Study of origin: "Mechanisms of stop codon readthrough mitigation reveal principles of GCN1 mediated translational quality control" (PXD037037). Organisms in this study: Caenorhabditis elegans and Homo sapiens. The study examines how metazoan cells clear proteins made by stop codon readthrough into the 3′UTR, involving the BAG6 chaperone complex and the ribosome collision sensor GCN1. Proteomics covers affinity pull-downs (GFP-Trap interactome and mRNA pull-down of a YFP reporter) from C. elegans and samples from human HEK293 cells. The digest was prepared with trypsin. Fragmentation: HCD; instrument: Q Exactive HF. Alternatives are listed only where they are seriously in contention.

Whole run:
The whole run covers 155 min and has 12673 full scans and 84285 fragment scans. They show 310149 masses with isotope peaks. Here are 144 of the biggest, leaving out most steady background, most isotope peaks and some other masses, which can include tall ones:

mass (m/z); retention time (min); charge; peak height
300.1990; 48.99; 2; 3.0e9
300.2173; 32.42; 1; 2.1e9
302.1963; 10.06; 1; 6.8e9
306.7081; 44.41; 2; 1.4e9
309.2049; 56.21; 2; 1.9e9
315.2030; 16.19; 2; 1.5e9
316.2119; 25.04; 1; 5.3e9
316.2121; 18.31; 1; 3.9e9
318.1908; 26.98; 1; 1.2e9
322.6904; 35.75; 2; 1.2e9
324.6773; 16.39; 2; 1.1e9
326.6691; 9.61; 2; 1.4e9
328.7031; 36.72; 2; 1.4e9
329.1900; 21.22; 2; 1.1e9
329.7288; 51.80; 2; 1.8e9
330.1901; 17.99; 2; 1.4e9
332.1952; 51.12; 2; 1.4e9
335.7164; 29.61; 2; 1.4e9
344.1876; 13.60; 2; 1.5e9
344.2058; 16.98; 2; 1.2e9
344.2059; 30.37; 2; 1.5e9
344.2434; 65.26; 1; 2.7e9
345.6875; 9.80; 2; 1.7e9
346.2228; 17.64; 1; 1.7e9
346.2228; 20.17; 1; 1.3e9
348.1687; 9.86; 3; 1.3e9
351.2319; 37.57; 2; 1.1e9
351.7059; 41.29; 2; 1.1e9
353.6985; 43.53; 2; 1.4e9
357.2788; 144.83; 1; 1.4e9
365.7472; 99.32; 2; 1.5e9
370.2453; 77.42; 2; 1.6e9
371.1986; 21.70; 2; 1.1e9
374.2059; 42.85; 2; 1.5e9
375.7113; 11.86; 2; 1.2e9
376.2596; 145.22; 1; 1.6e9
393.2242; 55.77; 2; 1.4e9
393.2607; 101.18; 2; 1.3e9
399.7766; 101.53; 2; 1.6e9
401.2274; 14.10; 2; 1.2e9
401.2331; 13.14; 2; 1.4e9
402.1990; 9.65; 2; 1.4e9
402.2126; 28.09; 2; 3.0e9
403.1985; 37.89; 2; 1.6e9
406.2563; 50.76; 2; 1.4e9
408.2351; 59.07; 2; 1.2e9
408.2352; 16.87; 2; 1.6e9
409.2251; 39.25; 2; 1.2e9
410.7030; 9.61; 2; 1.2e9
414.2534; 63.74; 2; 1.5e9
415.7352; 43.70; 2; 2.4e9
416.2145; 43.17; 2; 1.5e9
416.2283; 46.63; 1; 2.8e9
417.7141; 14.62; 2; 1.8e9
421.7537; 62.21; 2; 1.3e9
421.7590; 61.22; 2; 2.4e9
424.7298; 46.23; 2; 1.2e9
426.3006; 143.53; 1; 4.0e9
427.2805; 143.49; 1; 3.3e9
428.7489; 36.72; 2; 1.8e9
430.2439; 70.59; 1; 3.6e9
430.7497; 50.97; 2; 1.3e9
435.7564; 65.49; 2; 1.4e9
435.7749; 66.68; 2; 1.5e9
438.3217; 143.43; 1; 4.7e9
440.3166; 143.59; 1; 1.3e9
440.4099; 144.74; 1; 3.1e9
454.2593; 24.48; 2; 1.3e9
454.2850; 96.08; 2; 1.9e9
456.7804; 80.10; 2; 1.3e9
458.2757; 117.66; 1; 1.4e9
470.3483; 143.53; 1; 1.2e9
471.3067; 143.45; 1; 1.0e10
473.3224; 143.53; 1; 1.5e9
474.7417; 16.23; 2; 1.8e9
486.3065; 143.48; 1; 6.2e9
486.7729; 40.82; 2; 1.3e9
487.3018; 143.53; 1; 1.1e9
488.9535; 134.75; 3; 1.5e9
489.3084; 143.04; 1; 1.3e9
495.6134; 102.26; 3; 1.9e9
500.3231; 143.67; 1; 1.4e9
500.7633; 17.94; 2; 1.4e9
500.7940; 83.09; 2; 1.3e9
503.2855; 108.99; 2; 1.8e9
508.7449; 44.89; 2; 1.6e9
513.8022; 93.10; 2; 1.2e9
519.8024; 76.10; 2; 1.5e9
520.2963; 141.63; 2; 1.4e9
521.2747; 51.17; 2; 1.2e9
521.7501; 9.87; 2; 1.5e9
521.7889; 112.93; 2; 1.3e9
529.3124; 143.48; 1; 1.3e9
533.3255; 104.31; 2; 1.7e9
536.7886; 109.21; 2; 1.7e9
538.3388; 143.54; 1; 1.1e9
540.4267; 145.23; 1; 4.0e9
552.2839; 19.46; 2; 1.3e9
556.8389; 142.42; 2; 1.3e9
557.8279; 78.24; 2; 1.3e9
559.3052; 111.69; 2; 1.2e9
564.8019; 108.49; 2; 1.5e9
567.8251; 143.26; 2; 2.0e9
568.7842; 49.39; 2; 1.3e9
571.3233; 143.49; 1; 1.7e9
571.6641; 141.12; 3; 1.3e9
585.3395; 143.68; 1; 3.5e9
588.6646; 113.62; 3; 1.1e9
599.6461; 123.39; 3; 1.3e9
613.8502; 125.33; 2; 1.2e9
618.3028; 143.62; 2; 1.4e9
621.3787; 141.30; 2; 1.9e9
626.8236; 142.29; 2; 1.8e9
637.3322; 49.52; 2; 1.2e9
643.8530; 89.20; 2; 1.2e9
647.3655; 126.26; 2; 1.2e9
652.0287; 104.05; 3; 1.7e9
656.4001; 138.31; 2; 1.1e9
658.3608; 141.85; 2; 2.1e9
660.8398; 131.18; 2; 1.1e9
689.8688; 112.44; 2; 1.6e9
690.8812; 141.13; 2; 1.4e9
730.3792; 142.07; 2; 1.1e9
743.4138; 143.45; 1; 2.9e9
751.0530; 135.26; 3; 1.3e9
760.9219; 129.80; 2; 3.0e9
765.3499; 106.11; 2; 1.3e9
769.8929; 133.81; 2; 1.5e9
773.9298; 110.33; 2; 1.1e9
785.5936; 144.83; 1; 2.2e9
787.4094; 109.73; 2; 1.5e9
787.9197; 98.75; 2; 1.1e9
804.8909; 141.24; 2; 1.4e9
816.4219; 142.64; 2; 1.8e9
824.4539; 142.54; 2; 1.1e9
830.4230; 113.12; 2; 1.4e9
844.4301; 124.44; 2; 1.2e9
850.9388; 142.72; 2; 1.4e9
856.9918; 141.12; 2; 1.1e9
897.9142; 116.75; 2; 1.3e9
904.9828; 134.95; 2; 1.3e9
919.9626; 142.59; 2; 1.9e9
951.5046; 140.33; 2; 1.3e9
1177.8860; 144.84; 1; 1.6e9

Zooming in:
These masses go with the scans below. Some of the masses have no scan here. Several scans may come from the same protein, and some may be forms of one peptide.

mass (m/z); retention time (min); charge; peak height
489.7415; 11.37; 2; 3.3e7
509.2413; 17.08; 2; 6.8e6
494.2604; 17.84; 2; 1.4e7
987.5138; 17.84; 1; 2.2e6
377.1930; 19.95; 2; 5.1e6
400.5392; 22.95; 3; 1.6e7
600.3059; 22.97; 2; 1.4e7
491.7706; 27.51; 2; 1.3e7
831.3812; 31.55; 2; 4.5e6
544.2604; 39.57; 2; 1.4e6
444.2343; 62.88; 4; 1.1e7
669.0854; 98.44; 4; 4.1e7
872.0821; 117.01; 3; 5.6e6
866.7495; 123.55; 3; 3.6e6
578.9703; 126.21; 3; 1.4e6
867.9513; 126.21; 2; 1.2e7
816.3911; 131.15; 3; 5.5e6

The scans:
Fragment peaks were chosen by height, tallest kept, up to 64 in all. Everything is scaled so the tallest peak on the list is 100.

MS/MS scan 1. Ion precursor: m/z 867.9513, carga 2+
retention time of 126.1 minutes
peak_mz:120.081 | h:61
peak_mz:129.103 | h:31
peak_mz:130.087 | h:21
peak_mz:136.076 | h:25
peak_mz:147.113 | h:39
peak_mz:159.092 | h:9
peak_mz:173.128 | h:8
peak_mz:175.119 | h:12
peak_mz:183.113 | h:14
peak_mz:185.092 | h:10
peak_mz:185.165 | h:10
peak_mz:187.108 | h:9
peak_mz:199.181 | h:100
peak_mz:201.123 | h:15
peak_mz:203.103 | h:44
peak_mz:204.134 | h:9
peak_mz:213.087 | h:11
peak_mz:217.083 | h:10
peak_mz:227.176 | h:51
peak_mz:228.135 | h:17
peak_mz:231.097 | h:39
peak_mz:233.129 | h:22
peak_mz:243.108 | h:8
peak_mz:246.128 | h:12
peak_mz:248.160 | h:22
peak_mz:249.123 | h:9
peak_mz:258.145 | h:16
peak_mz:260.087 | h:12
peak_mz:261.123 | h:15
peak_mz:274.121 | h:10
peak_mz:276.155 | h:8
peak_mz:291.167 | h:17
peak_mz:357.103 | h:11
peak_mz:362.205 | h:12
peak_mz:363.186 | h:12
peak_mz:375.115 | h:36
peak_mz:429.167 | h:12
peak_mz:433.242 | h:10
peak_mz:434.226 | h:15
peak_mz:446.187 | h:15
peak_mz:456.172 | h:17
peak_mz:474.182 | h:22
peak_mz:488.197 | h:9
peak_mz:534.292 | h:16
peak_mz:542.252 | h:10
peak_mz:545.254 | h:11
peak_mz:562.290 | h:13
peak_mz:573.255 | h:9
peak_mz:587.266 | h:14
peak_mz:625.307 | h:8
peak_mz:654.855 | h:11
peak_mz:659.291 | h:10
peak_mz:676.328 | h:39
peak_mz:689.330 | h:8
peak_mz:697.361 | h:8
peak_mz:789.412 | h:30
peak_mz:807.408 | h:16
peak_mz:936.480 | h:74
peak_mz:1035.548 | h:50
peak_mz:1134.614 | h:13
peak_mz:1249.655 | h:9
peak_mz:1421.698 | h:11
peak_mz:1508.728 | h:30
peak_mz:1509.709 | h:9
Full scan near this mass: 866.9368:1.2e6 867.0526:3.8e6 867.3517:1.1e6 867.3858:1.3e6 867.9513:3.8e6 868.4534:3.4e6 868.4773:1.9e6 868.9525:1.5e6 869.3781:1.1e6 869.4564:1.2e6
Peaks accounted for: 147.11 = y1 +K, 248.16 = y2 +T, 363.19 = y3 +D, 434.23 = y4 +A, 562.29 = y5 +Q, 676.33 = y6 +N, 789.41 = y7 +L, 936.48 = y8 +F, 1035.55 = y9 +V, 1134.61 = y10 +V, 1249.66 = y11 +D, 1421.70 = y13 +GD, 1508.73 = y14 +S, 227.18 = b2 +LL, 129.10 = y1-H2O, 130.09 = y1-NH3, 545.25 = y5-NH3, 659.29 = y6-NH3, 199.18 = a2, 173.13 = int LS-CO, 183.11 = int LS-H2O, 201.12 = int LS, 217.08 = int DT, 228.14 = int LN, 243.11 = int NQ, 258.15 = int LSG, 260.09 = int SGD, 375.12 = int SGDD, 120.08 = immonium F
Possible sequences:
1. LLSGDDVVFLNQADTK (0.99)

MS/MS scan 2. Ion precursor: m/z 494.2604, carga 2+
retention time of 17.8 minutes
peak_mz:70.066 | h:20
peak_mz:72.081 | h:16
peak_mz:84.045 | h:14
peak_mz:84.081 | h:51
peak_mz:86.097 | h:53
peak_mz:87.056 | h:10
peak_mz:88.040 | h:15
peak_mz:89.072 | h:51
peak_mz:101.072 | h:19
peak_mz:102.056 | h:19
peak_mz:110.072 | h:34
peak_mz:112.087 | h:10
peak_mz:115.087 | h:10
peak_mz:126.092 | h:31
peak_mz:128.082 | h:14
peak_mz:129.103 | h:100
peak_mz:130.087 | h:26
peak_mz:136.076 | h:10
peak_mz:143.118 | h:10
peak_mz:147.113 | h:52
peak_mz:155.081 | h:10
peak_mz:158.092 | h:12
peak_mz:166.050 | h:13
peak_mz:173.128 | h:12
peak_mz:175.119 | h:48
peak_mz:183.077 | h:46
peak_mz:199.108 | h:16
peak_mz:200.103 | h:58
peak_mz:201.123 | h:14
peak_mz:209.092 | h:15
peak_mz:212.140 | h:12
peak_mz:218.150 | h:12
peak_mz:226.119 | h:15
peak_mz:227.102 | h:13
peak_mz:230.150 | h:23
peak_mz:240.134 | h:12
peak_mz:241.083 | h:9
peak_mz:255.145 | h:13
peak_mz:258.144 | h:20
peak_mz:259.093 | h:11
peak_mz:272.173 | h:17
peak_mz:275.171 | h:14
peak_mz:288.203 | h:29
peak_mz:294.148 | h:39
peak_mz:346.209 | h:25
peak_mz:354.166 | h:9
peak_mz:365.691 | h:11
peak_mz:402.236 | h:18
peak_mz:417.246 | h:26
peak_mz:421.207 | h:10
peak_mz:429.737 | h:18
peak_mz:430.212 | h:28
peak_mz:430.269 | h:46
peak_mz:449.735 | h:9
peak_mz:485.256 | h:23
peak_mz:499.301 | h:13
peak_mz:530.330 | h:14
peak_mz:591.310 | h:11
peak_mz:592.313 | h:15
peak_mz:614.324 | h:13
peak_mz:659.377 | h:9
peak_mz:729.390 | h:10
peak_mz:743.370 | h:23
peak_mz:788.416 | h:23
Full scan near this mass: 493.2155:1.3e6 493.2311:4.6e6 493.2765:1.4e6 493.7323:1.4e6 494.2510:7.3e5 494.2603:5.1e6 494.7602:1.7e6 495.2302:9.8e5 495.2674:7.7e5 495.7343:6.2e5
Peaks accounted for: 147.11 = y1 +K, 275.17 = y2 +Q, 346.21 = y3 +A, 417.25 = y4 +A, 530.33 = y5 +L, 659.38 = y6 +E, 788.42 = y7 +E, 200.10 = b2 +AQ, 129.10 = y1-H2O, 130.09 = y1-NH3, 258.14 = y2-NH3, 449.74 = y8-H2O^2, 183.08 = b2-NH3, 485.26 = prec-H2O^2, 84.05 = immonium E-H2O, 84.08 = immonium K-NH3, 86.10 = immonium L/I, 101.07 = immonium Q, 102.06 = immonium E
Possible sequences:
1. AQEELAAQK (0.99)

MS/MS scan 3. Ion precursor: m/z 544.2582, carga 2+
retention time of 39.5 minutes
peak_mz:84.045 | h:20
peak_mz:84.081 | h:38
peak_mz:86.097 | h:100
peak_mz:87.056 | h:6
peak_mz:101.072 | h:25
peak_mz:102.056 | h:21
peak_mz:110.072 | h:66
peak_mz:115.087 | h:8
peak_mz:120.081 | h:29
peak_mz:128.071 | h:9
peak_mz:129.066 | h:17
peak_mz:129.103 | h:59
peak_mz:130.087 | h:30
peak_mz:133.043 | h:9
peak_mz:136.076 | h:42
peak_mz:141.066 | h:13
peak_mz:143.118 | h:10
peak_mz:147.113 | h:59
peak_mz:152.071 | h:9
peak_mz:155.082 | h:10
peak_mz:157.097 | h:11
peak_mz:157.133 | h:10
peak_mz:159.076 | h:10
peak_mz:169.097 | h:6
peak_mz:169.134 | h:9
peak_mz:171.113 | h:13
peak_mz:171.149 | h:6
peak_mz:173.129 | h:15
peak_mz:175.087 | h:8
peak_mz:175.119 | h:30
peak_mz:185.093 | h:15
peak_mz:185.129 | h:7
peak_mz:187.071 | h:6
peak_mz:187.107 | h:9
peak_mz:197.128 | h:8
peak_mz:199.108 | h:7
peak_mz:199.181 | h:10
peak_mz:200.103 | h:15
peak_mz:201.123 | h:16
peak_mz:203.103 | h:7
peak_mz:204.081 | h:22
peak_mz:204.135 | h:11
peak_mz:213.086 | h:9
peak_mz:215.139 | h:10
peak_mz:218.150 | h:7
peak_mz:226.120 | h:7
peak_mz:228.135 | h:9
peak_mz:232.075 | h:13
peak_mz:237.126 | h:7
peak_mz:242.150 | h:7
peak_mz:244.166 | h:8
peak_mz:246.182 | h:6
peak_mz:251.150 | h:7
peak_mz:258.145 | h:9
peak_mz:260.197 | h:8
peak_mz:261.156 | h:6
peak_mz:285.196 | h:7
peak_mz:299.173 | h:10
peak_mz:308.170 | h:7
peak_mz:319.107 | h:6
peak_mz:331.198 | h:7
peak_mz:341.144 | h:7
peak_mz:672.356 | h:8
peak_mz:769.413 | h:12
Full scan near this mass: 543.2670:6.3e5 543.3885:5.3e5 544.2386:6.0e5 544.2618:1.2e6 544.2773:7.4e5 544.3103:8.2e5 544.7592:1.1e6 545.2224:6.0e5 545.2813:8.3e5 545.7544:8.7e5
Peaks accounted for: 147.11 = y1 +K, 204.14 = y2 +G, 672.36 = y6, 769.41 = y7 +P, 232.08 = b2 +C[Carbamidomethyl]A, 319.11 = b3 +S, 129.10 = y1-H2O, 130.09 = y1-NH3, 187.11 = y2-NH3, 133.04 = a1, 204.08 = a2, 84.05 = immonium E-H2O, 84.08 = immonium K-NH3, 86.10 = immonium L/I, 102.06 = immonium E
Possible sequences:
1. C[Carbamidomethyl]ASPPELEGK (0.95)

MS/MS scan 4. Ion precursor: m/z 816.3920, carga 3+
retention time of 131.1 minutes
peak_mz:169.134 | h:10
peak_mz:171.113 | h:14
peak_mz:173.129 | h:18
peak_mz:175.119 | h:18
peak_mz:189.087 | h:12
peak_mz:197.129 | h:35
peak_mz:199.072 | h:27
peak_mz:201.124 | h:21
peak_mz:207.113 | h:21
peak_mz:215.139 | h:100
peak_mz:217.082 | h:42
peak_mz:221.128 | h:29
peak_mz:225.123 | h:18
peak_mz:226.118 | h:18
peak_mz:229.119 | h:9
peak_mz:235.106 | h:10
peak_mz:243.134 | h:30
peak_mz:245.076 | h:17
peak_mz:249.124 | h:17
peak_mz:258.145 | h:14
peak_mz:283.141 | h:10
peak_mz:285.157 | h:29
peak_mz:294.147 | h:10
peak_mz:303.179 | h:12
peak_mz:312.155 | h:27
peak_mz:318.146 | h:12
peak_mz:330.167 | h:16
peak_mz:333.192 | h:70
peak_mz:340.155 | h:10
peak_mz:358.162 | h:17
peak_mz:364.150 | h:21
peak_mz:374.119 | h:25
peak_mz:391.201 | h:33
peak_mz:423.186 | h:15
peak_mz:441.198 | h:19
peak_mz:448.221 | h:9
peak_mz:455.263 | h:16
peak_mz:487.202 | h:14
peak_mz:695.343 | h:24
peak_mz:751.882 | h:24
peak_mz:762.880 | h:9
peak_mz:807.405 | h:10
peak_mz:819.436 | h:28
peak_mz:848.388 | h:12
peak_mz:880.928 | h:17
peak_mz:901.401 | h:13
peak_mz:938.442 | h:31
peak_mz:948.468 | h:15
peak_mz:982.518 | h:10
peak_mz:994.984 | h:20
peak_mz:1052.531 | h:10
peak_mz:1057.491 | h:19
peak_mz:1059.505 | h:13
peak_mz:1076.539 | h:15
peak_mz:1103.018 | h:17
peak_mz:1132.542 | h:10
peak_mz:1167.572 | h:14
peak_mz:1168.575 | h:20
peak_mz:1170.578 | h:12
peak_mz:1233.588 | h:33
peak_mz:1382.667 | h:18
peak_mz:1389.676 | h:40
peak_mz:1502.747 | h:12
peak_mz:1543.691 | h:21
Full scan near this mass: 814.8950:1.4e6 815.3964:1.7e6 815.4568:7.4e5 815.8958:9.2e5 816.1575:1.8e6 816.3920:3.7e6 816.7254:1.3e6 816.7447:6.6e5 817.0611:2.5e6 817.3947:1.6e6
Peaks accounted for: 333.19 = y2 +WK, 448.22 = y3 +D, 848.39 = y6 +RED, 1132.54 = y9 +NAV, 1233.59 = y10 +T, 1389.68 = y12 +GV, 695.34 = y12^2, 751.88 = y13^2 +I, 880.93 = y15^2 +EE, 938.44 = y16^2 +D, 994.98 = y17^2 +L, 1059.51 = y18^2 +E, 1103.02 = y19^2 +S, 243.13 = b2 +EL, 330.17 = b3 +S, 807.41 = y14-H2O^2, 225.12 = b2-H2O, 312.16 = b3-H2O, 441.20 = b4-H2O, 215.14 = a2, 171.11 = int IG, 173.13 = int LS-CO, 189.09 = int SE-CO, 199.07 = int SE-H2O, 201.12 = int LS, 217.08 = int SE, 229.12 = int LD, 245.08 = int DE, 258.15 = int GVT, 285.16 = int NAV, 358.16 = int ELD, 374.12 = int DEE, 487.20 = int ELDE
Possible sequences:
1. ELSELDEEIGVTNAVREDDWK (0.99)

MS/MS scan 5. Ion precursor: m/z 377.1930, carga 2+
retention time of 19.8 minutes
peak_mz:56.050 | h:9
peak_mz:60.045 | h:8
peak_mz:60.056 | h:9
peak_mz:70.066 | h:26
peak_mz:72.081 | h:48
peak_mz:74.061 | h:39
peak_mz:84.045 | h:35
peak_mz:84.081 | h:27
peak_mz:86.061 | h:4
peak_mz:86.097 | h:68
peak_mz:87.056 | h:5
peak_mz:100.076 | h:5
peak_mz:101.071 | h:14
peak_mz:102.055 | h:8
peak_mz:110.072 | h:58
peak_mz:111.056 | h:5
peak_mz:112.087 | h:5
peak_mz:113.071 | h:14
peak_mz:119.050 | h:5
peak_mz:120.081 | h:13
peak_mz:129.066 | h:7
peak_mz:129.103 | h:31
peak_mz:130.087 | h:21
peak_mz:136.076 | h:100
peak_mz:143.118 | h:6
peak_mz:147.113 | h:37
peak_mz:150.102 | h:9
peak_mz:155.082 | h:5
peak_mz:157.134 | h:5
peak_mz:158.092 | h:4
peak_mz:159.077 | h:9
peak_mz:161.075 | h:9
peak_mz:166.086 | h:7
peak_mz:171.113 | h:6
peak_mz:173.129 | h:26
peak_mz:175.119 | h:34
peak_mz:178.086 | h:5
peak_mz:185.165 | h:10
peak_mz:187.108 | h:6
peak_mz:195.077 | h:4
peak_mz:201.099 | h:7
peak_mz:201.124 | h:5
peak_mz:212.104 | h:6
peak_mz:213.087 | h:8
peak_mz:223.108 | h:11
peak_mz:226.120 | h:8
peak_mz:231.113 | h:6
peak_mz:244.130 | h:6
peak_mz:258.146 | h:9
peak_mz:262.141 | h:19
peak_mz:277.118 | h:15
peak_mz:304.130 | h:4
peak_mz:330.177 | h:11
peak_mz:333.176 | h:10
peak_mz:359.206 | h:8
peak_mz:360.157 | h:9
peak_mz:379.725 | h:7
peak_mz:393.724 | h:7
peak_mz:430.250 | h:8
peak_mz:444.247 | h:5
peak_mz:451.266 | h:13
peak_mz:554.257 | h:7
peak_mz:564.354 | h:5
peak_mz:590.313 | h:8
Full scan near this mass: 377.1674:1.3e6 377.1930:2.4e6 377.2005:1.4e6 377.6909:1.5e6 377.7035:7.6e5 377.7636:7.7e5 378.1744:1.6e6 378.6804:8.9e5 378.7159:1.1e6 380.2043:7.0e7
Peaks accounted for: 147.11 = y1 +K, 262.14 = y2 +N[Deamidated], 333.18 = y3 +A, 590.31 = y6 +SGL, 129.10 = y1-H2O, 130.09 = y1-NH3, 244.13 = y2-H2O, 223.11 = a2, 258.15 = int SGL, 60.05 = immonium S, 84.08 = immonium K-NH3, 86.10 = immonium L/I, 136.08 = immonium Y
Possible sequences:
1. YSGLAN[Deamidated]K (0.65)
2. YSGLADK (0.05)
The fragments do not clearly separate these candidates.

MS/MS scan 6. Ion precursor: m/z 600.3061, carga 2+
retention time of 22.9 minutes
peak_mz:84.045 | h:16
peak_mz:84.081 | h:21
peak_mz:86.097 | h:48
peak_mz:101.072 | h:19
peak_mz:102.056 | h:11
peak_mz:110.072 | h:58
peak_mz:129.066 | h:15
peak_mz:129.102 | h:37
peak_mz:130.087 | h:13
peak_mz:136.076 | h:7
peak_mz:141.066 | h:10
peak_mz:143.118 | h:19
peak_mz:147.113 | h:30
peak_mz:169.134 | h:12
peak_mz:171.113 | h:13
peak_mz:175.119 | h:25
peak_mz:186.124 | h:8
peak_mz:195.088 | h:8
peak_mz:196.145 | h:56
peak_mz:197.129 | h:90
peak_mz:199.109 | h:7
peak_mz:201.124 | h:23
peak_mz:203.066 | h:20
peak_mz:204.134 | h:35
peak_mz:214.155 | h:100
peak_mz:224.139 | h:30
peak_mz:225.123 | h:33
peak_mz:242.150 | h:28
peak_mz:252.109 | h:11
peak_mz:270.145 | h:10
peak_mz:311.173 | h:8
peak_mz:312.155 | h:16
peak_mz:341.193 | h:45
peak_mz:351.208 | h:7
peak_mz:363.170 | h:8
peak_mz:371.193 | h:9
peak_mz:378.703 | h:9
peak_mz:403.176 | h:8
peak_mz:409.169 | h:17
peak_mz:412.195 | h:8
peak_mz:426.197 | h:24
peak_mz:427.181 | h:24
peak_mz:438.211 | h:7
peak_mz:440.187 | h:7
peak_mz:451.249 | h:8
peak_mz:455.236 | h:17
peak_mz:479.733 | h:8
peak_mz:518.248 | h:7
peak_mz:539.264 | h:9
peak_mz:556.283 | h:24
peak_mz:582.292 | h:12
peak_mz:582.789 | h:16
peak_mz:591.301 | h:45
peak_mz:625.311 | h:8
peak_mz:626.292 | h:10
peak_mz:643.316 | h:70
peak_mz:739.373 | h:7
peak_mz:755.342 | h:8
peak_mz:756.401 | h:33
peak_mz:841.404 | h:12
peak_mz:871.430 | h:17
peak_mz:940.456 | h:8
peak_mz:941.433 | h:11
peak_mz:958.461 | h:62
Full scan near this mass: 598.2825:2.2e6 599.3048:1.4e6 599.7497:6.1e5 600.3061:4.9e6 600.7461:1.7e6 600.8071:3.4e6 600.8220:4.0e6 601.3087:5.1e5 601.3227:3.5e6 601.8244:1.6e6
Peaks accounted for: 147.11 = y1 +K, 204.13 = y2 +G, 341.19 = y3 +H, 455.24 = y4 +N, 556.28 = y5 +T, 643.32 = y6 +S, 756.40 = y7 +L, 378.70 = y7^2, 871.43 = y8 +D, 958.46 = y9 +S, 479.73 = y9^2, 242.15 = b2 +QL, 129.10 = y1-H2O, 130.09 = y1-NH3, 186.12 = y2-H2O, 438.21 = y4-NH3, 625.31 = y6-H2O, 626.29 = y6-NH3, 739.37 = y7-NH3, 940.46 = y9-H2O, 941.43 = y9-NH3, 224.14 = b2-H2O, 225.12 = b2-NH3, 311.17 = b3-H2O, 312.16 = b3-NH3, 426.20 = b4-H2O, 427.18 = b4-NH3, 841.40 = b8-H2O, 518.25 = b10-H2O^2, 101.07 = a1, 214.16 = a2, 591.30 = prec-H2O^2, 195.09 = int HG, 201.12 = int LS, 203.07 = int SD, 252.11 = int NH, 440.19 = int STNH, 84.05 = immonium Q-NH3, 84.08 = immonium K-NH3, 86.10 = immonium L/I, 110.07 = immonium H
Possible sequences:
1. QLSDLSTNHGK (0.99)

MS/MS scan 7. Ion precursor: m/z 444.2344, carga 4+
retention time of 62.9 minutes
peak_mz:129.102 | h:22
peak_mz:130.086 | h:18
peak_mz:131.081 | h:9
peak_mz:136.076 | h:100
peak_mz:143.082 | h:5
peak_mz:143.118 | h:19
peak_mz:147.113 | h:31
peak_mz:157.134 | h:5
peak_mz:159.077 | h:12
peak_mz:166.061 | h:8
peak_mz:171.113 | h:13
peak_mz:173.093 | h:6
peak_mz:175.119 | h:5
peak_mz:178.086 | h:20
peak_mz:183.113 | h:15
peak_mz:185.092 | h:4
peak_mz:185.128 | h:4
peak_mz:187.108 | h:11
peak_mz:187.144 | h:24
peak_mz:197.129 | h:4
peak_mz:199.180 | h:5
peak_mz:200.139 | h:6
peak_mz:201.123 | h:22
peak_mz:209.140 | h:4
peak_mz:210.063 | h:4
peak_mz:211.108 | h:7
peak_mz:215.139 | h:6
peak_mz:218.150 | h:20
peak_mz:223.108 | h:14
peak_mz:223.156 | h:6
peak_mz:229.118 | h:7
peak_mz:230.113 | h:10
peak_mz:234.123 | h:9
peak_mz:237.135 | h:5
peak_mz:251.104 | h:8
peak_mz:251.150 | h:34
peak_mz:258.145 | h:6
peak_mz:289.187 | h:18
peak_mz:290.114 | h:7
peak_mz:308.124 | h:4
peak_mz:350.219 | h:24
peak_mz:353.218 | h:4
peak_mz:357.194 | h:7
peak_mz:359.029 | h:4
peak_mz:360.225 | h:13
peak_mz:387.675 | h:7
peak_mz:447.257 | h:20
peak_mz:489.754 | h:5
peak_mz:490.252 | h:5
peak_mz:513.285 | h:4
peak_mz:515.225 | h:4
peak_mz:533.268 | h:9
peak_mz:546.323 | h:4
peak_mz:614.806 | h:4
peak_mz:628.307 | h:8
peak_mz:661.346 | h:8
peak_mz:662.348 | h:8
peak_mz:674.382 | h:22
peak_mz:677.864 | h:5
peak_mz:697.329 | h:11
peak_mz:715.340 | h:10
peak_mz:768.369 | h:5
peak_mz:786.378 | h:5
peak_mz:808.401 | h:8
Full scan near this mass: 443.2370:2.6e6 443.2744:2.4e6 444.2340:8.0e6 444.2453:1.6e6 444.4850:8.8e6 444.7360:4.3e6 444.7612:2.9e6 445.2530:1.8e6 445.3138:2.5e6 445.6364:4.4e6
Peaks accounted for: 147.11 = y1 +K, 218.15 = y2 +A, 289.19 = y3 +A, 360.23 = y4 +A, 447.26 = y5 +S, 546.32 = y6 +V, 661.35 = y7 +D, 251.10 = b2 +YS, 308.12 = b3 +G, 614.81 = b11^2, 129.10 = y1-H2O, 130.09 = y1-NH3, 200.14 = y2-H2O, 201.12 = y2-NH3, 290.11 = b3-H2O, 223.11 = a2, 230.11 = int SAA, 258.15 = int SGL, 136.08 = immonium Y
Possible sequences:
1. YSGLANK[Carboxymethyl]HAIDVSAAAK (0.65)

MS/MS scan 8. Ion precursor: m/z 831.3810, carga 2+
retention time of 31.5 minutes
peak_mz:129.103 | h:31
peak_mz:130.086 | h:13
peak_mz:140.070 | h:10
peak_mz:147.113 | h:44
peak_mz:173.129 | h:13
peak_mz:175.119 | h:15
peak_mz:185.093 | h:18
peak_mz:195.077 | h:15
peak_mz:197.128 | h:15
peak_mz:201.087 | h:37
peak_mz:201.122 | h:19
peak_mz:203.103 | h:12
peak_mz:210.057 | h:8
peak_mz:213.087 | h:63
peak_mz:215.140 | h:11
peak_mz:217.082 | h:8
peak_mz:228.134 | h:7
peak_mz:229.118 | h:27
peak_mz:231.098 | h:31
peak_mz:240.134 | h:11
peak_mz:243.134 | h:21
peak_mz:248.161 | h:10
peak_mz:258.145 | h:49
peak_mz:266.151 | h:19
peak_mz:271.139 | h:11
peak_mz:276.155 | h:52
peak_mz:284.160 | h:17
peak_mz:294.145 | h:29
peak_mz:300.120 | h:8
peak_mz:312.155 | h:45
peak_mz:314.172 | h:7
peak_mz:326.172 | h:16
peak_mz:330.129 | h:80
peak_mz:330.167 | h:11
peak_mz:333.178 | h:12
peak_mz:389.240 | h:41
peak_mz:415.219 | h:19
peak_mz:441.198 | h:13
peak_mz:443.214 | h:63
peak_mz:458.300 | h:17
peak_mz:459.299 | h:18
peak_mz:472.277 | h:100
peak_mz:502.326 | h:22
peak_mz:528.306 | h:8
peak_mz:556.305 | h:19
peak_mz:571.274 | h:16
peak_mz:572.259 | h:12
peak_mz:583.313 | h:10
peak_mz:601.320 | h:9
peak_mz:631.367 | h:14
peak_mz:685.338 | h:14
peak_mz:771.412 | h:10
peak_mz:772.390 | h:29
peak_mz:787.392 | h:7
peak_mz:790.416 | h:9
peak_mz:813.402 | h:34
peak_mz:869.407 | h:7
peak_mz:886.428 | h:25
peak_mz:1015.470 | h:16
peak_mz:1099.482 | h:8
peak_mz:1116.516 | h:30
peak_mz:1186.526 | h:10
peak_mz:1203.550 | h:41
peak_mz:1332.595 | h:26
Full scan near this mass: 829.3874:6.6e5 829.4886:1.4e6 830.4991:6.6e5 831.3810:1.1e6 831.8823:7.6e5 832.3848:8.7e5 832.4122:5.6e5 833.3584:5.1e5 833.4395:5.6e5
Peaks accounted for: 147.11 = y1 +K, 276.16 = y2 +E, 472.28 = y4 +PV, 601.32 = y5 +E, 772.39 = y7 +GN, 886.43 = y8 +N, 1015.47 = y9 +E, 1116.52 = y10 +T, 1203.55 = y11 +S, 1332.60 = y12 +E, 231.10 = b2 +ET, 330.17 = b3 +V, 129.10 = y1-H2O, 130.09 = y1-NH3, 258.15 = y2-H2O, 583.31 = y5-H2O, 869.41 = y8-NH3, 1099.48 = y10-NH3, 1186.53 = y11-NH3, 213.09 = b2-H2O, 312.16 = b3-H2O, 441.20 = b4-H2O, 203.10 = a2, 173.13 = int TV-CO, 197.13 = int PV, 201.12 = int TV, 217.08 = int ES, 229.12 = int VE, 326.17 = int EPV
Possible sequences:
1. ETVESTENGNEPVEK (0.99)

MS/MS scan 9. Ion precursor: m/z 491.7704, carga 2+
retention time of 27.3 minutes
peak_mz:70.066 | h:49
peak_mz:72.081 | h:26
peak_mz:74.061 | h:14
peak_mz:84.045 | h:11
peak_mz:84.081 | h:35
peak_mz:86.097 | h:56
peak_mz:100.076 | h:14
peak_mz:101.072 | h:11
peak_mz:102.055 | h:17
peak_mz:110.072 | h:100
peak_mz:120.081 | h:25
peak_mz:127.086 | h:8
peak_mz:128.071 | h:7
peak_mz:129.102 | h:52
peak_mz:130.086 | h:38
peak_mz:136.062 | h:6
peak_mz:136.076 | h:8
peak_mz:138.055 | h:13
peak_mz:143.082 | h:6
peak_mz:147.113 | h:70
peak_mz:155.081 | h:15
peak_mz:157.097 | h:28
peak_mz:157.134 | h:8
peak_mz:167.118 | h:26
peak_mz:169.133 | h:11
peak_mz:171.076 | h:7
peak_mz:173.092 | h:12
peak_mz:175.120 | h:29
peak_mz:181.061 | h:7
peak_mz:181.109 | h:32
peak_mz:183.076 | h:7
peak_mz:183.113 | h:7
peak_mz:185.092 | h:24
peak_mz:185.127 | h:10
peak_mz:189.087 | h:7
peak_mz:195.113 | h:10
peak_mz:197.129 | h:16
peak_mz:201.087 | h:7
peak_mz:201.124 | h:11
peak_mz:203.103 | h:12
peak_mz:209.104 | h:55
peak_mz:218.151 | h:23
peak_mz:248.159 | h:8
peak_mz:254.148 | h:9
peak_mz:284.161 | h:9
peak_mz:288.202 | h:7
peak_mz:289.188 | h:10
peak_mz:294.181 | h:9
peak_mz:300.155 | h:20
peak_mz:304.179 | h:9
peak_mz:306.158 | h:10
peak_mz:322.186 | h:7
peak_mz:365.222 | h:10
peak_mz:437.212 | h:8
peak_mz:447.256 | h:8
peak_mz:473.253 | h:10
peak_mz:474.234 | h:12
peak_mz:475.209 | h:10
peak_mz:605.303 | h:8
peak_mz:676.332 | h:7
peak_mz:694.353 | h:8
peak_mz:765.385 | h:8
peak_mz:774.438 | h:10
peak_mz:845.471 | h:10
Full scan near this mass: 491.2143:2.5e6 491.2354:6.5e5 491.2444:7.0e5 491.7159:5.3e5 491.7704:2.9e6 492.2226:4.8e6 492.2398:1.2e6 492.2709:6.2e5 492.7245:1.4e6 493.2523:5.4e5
Peaks accounted for: 147.11 = y1 +K, 218.15 = y2 +A, 289.19 = y3 +A, 447.26 = y5 +SA, 774.44 = y8 +IDV, 845.47 = y9 +A, 209.10 = b2 +HA, 322.19 = b3 +I, 437.21 = b4 +D, 694.35 = b7 +VSA, 765.39 = b8 +A, 129.10 = y1-H2O, 130.09 = y1-NH3, 201.12 = y2-NH3, 304.18 = b3-H2O, 605.30 = b6-H2O, 676.33 = b7-H2O, 181.11 = a2, 143.08 = int AA, 157.13 = int AI-CO, 185.13 = int AI, 300.16 = int AID, 72.08 = immonium V, 84.08 = immonium K-NH3, 86.10 = immonium L/I, 110.07 = immonium H
Possible sequences:
1. HAIDVSAAAK (0.99)

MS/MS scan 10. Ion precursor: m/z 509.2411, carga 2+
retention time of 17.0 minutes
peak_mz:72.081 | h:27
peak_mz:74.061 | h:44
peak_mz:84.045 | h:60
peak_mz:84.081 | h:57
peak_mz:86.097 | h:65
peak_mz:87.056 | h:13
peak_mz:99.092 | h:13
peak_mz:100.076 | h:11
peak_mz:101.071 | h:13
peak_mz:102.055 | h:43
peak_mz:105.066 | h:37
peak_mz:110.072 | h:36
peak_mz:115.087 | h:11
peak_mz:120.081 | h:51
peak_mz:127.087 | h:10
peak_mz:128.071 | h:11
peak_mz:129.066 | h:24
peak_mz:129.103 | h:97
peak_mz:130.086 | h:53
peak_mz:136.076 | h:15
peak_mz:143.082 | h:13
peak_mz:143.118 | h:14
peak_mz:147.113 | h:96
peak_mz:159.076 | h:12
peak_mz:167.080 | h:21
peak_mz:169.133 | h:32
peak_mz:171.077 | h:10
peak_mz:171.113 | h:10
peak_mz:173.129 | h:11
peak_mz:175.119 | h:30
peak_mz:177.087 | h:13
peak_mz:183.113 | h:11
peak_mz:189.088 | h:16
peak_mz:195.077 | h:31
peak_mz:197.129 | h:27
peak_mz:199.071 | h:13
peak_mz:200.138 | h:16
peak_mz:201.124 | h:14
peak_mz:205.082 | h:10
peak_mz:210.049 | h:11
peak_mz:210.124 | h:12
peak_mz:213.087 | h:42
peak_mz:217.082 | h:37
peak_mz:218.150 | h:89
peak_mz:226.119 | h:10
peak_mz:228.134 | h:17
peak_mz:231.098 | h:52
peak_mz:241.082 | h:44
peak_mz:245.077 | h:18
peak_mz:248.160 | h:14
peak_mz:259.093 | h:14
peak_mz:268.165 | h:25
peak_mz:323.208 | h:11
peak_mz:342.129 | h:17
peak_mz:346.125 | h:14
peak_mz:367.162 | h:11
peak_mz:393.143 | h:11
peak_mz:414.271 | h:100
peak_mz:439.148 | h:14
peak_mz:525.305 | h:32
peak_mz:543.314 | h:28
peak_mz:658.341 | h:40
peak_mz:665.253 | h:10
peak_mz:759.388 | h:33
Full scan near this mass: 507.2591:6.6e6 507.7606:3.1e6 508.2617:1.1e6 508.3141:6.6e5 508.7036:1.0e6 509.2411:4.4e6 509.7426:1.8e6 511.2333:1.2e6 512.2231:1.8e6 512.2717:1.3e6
Peaks accounted for: 147.11 = y1 +K, 218.15 = y2 +A, 414.27 = y4 +PV, 543.31 = y5 +E, 658.34 = y6 +D, 759.39 = y7 +T, 259.09 = b2 +EE, 129.10 = y1-H2O, 130.09 = y1-NH3, 200.14 = y2-H2O, 201.12 = y2-NH3, 525.31 = y5-H2O, 241.08 = b2-H2O, 342.13 = b3-H2O, 102.06 = a1, 231.10 = a2, 268.17 = int PVA, 346.13 = int ETD, 72.08 = immonium V, 74.06 = immonium T, 84.05 = immonium E-H2O, 84.08 = immonium K-NH3
Possible sequences:
1. EETDEPVAK (0.99)

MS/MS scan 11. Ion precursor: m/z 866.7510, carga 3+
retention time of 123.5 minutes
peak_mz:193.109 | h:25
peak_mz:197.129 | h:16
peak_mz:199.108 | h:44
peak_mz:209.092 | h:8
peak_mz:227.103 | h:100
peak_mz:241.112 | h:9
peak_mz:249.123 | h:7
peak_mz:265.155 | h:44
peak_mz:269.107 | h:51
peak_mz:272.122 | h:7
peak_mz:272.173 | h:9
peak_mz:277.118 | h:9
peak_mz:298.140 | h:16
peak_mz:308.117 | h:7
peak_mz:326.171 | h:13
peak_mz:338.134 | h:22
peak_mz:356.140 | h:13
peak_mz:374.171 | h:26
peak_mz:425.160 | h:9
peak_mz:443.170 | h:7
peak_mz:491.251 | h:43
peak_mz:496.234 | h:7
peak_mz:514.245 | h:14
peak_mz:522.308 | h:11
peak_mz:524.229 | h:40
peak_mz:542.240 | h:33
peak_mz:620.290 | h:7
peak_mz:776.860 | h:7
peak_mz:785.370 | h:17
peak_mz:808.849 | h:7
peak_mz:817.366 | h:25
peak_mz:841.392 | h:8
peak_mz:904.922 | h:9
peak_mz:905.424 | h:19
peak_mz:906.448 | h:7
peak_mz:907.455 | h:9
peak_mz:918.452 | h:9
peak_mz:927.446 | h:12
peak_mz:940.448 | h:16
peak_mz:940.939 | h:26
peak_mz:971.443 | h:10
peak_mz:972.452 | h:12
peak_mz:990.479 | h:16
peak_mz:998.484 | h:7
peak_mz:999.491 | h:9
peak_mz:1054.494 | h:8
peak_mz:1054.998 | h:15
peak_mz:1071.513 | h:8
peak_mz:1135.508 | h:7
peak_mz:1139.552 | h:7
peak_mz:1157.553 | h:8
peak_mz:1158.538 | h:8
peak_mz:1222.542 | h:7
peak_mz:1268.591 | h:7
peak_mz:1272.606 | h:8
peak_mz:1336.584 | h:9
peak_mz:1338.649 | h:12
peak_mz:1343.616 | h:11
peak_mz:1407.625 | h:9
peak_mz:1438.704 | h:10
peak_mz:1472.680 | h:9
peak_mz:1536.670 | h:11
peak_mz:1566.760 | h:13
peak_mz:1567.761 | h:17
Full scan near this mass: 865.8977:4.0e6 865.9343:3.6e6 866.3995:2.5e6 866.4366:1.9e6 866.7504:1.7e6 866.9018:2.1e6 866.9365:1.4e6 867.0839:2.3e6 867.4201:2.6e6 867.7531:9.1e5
Peaks accounted for: 265.16 = y2 +FV, 491.25 = y4 +PE, 620.29 = y5 +E, 918.45 = y8 +QAV, 269.11 = b2 +HM, 356.14 = b3 +S, 443.17 = b4 +S, 542.24 = b5 +V, 904.92 = b16^2, 940.45 = b17^2 +A, 1054.49 = b19^2 +VE, 425.16 = b4-H2O, 524.23 = b5-H2O, 1158.54 = b21-H2O^2, 241.11 = a2, 514.25 = a5, 326.17 = int VEP, 374.17 = int PEF, 905.42 = b16^2 isotope, 1055.00 = b19^2 isotope
Possible sequences:
1. HMSSVPVGYTNLQHEQAVEPEFV (0.90)

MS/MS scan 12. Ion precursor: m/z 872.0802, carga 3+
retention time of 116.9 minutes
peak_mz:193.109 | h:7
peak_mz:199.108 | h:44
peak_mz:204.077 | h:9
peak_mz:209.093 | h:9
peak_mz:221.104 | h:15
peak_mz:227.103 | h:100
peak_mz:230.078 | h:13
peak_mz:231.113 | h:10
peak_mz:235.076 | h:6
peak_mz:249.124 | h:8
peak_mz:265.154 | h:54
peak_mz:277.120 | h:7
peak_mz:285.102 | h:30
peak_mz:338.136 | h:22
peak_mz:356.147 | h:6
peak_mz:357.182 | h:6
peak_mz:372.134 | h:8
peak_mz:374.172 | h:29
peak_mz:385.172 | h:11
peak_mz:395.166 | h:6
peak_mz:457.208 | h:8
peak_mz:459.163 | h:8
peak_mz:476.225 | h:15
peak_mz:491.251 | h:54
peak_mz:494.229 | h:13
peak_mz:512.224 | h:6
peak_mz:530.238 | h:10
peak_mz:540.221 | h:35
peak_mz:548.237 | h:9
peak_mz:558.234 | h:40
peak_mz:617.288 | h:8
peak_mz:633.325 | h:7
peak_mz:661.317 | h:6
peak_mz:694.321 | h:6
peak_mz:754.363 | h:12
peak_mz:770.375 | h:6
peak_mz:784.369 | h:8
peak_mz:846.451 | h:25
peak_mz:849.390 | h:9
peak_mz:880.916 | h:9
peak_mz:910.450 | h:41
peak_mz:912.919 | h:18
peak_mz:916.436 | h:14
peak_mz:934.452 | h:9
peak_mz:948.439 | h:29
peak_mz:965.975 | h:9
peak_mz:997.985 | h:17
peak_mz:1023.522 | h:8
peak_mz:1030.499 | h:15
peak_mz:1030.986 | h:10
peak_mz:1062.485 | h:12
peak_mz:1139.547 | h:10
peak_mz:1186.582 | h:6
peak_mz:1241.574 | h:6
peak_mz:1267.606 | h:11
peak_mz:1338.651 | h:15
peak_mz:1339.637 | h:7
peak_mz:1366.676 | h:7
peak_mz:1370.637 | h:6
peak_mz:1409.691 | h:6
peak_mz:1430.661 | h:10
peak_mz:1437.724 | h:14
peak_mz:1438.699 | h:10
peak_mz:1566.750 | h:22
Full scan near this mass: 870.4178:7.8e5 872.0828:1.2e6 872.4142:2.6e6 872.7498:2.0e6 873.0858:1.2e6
Compared with scan 11, the neutral mass is about 15.99 Da heavier. The peaks in common include that scan's y2 and y4. Moved by the same mass, divided by the ion's charge: scan 11's b2 to 285.10, b3 to 372.13, b4 to 459.16, b5 to 558.23, b16^2 to 912.92.
Peaks accounted for: 265.15 = y2 +FV, 491.25 = y4 +PE, 770.38 = y13^2, 285.10 = b2 +HM[Oxidation], 372.13 = b3 +S, 459.16 = b4 +S, 558.23 = b5 +V, 1430.66 = b13, 784.37 = b14^2 +H, 912.92 = b16^2 +EQ, 948.44 = b17^2 +A, 1062.49 = b19^2 +VE, 221.10 = b2-CH4SO, 395.17 = b4-CH4SO, 540.22 = b5-H2O, 1366.68 = b13-CH4SO, 530.24 = a5, 338.14 = int EPE-H2O, 356.15 = int EPE, 374.17 = int PEF
Possible sequences:
1. HM[Oxidation]SSVPVGYTNLQHEQAVEPEFV (0.99)

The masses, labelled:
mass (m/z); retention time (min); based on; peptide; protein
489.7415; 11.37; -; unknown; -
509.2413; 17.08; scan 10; EETDEPVAK; gldi-11
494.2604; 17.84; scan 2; AQEELAAQK; npp-9
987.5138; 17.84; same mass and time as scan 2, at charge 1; AQEELAAQK; npp-9
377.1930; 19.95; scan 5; YSGLAN[Deamidated]K (uncertain); rpl-28, if the peptide is right
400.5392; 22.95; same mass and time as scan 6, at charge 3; QLSDLSTNHGK; npp-9
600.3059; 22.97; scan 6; QLSDLSTNHGK; npp-9
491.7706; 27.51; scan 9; HAIDVSAAAK; rpl-28
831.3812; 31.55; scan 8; ETVESTENGNEPVEK; gldi-11
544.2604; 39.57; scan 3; C[Carbamidomethyl]ASPPELEGK; lron-8
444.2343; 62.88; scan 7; YSGLANK[Carboxymethyl]HAIDVSAAAK (uncertain); rpl-28, if the peptide is right
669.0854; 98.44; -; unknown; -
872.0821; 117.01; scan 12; HM[Oxidation]SSVPVGYTNLQHEQAVEPEFV; lron-8
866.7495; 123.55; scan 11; HMSSVPVGYTNLQHEQAVEPEFV; lron-8
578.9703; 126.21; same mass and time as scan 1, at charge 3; LLSGDDVVFLNQADTK; lron-8
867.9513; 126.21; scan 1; LLSGDDVVFLNQADTK; lron-8
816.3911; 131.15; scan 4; ELSELDEEIGVTNAVREDDWK; mrpl-46

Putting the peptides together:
- Scans 1, 3, 11 and 12: 3 peptides of LRRCT domain-containing protein (lron-8, Q9N5D7). These scans cover residues 246-271 and 319-341 of its 341 residues.
- Scans 2 and 6: 2 peptides of Nuclear Pore complex Protein (npp-9, Q86G90). These scans cover residues 61-71 and 703-711 of its 884 residues.
- Scans 8 and 10: 2 peptides of SURF6 homolog gldi-11 (gldi-11, Q23525). These scans cover residues 146-154 and 303-317 of its 472 residues.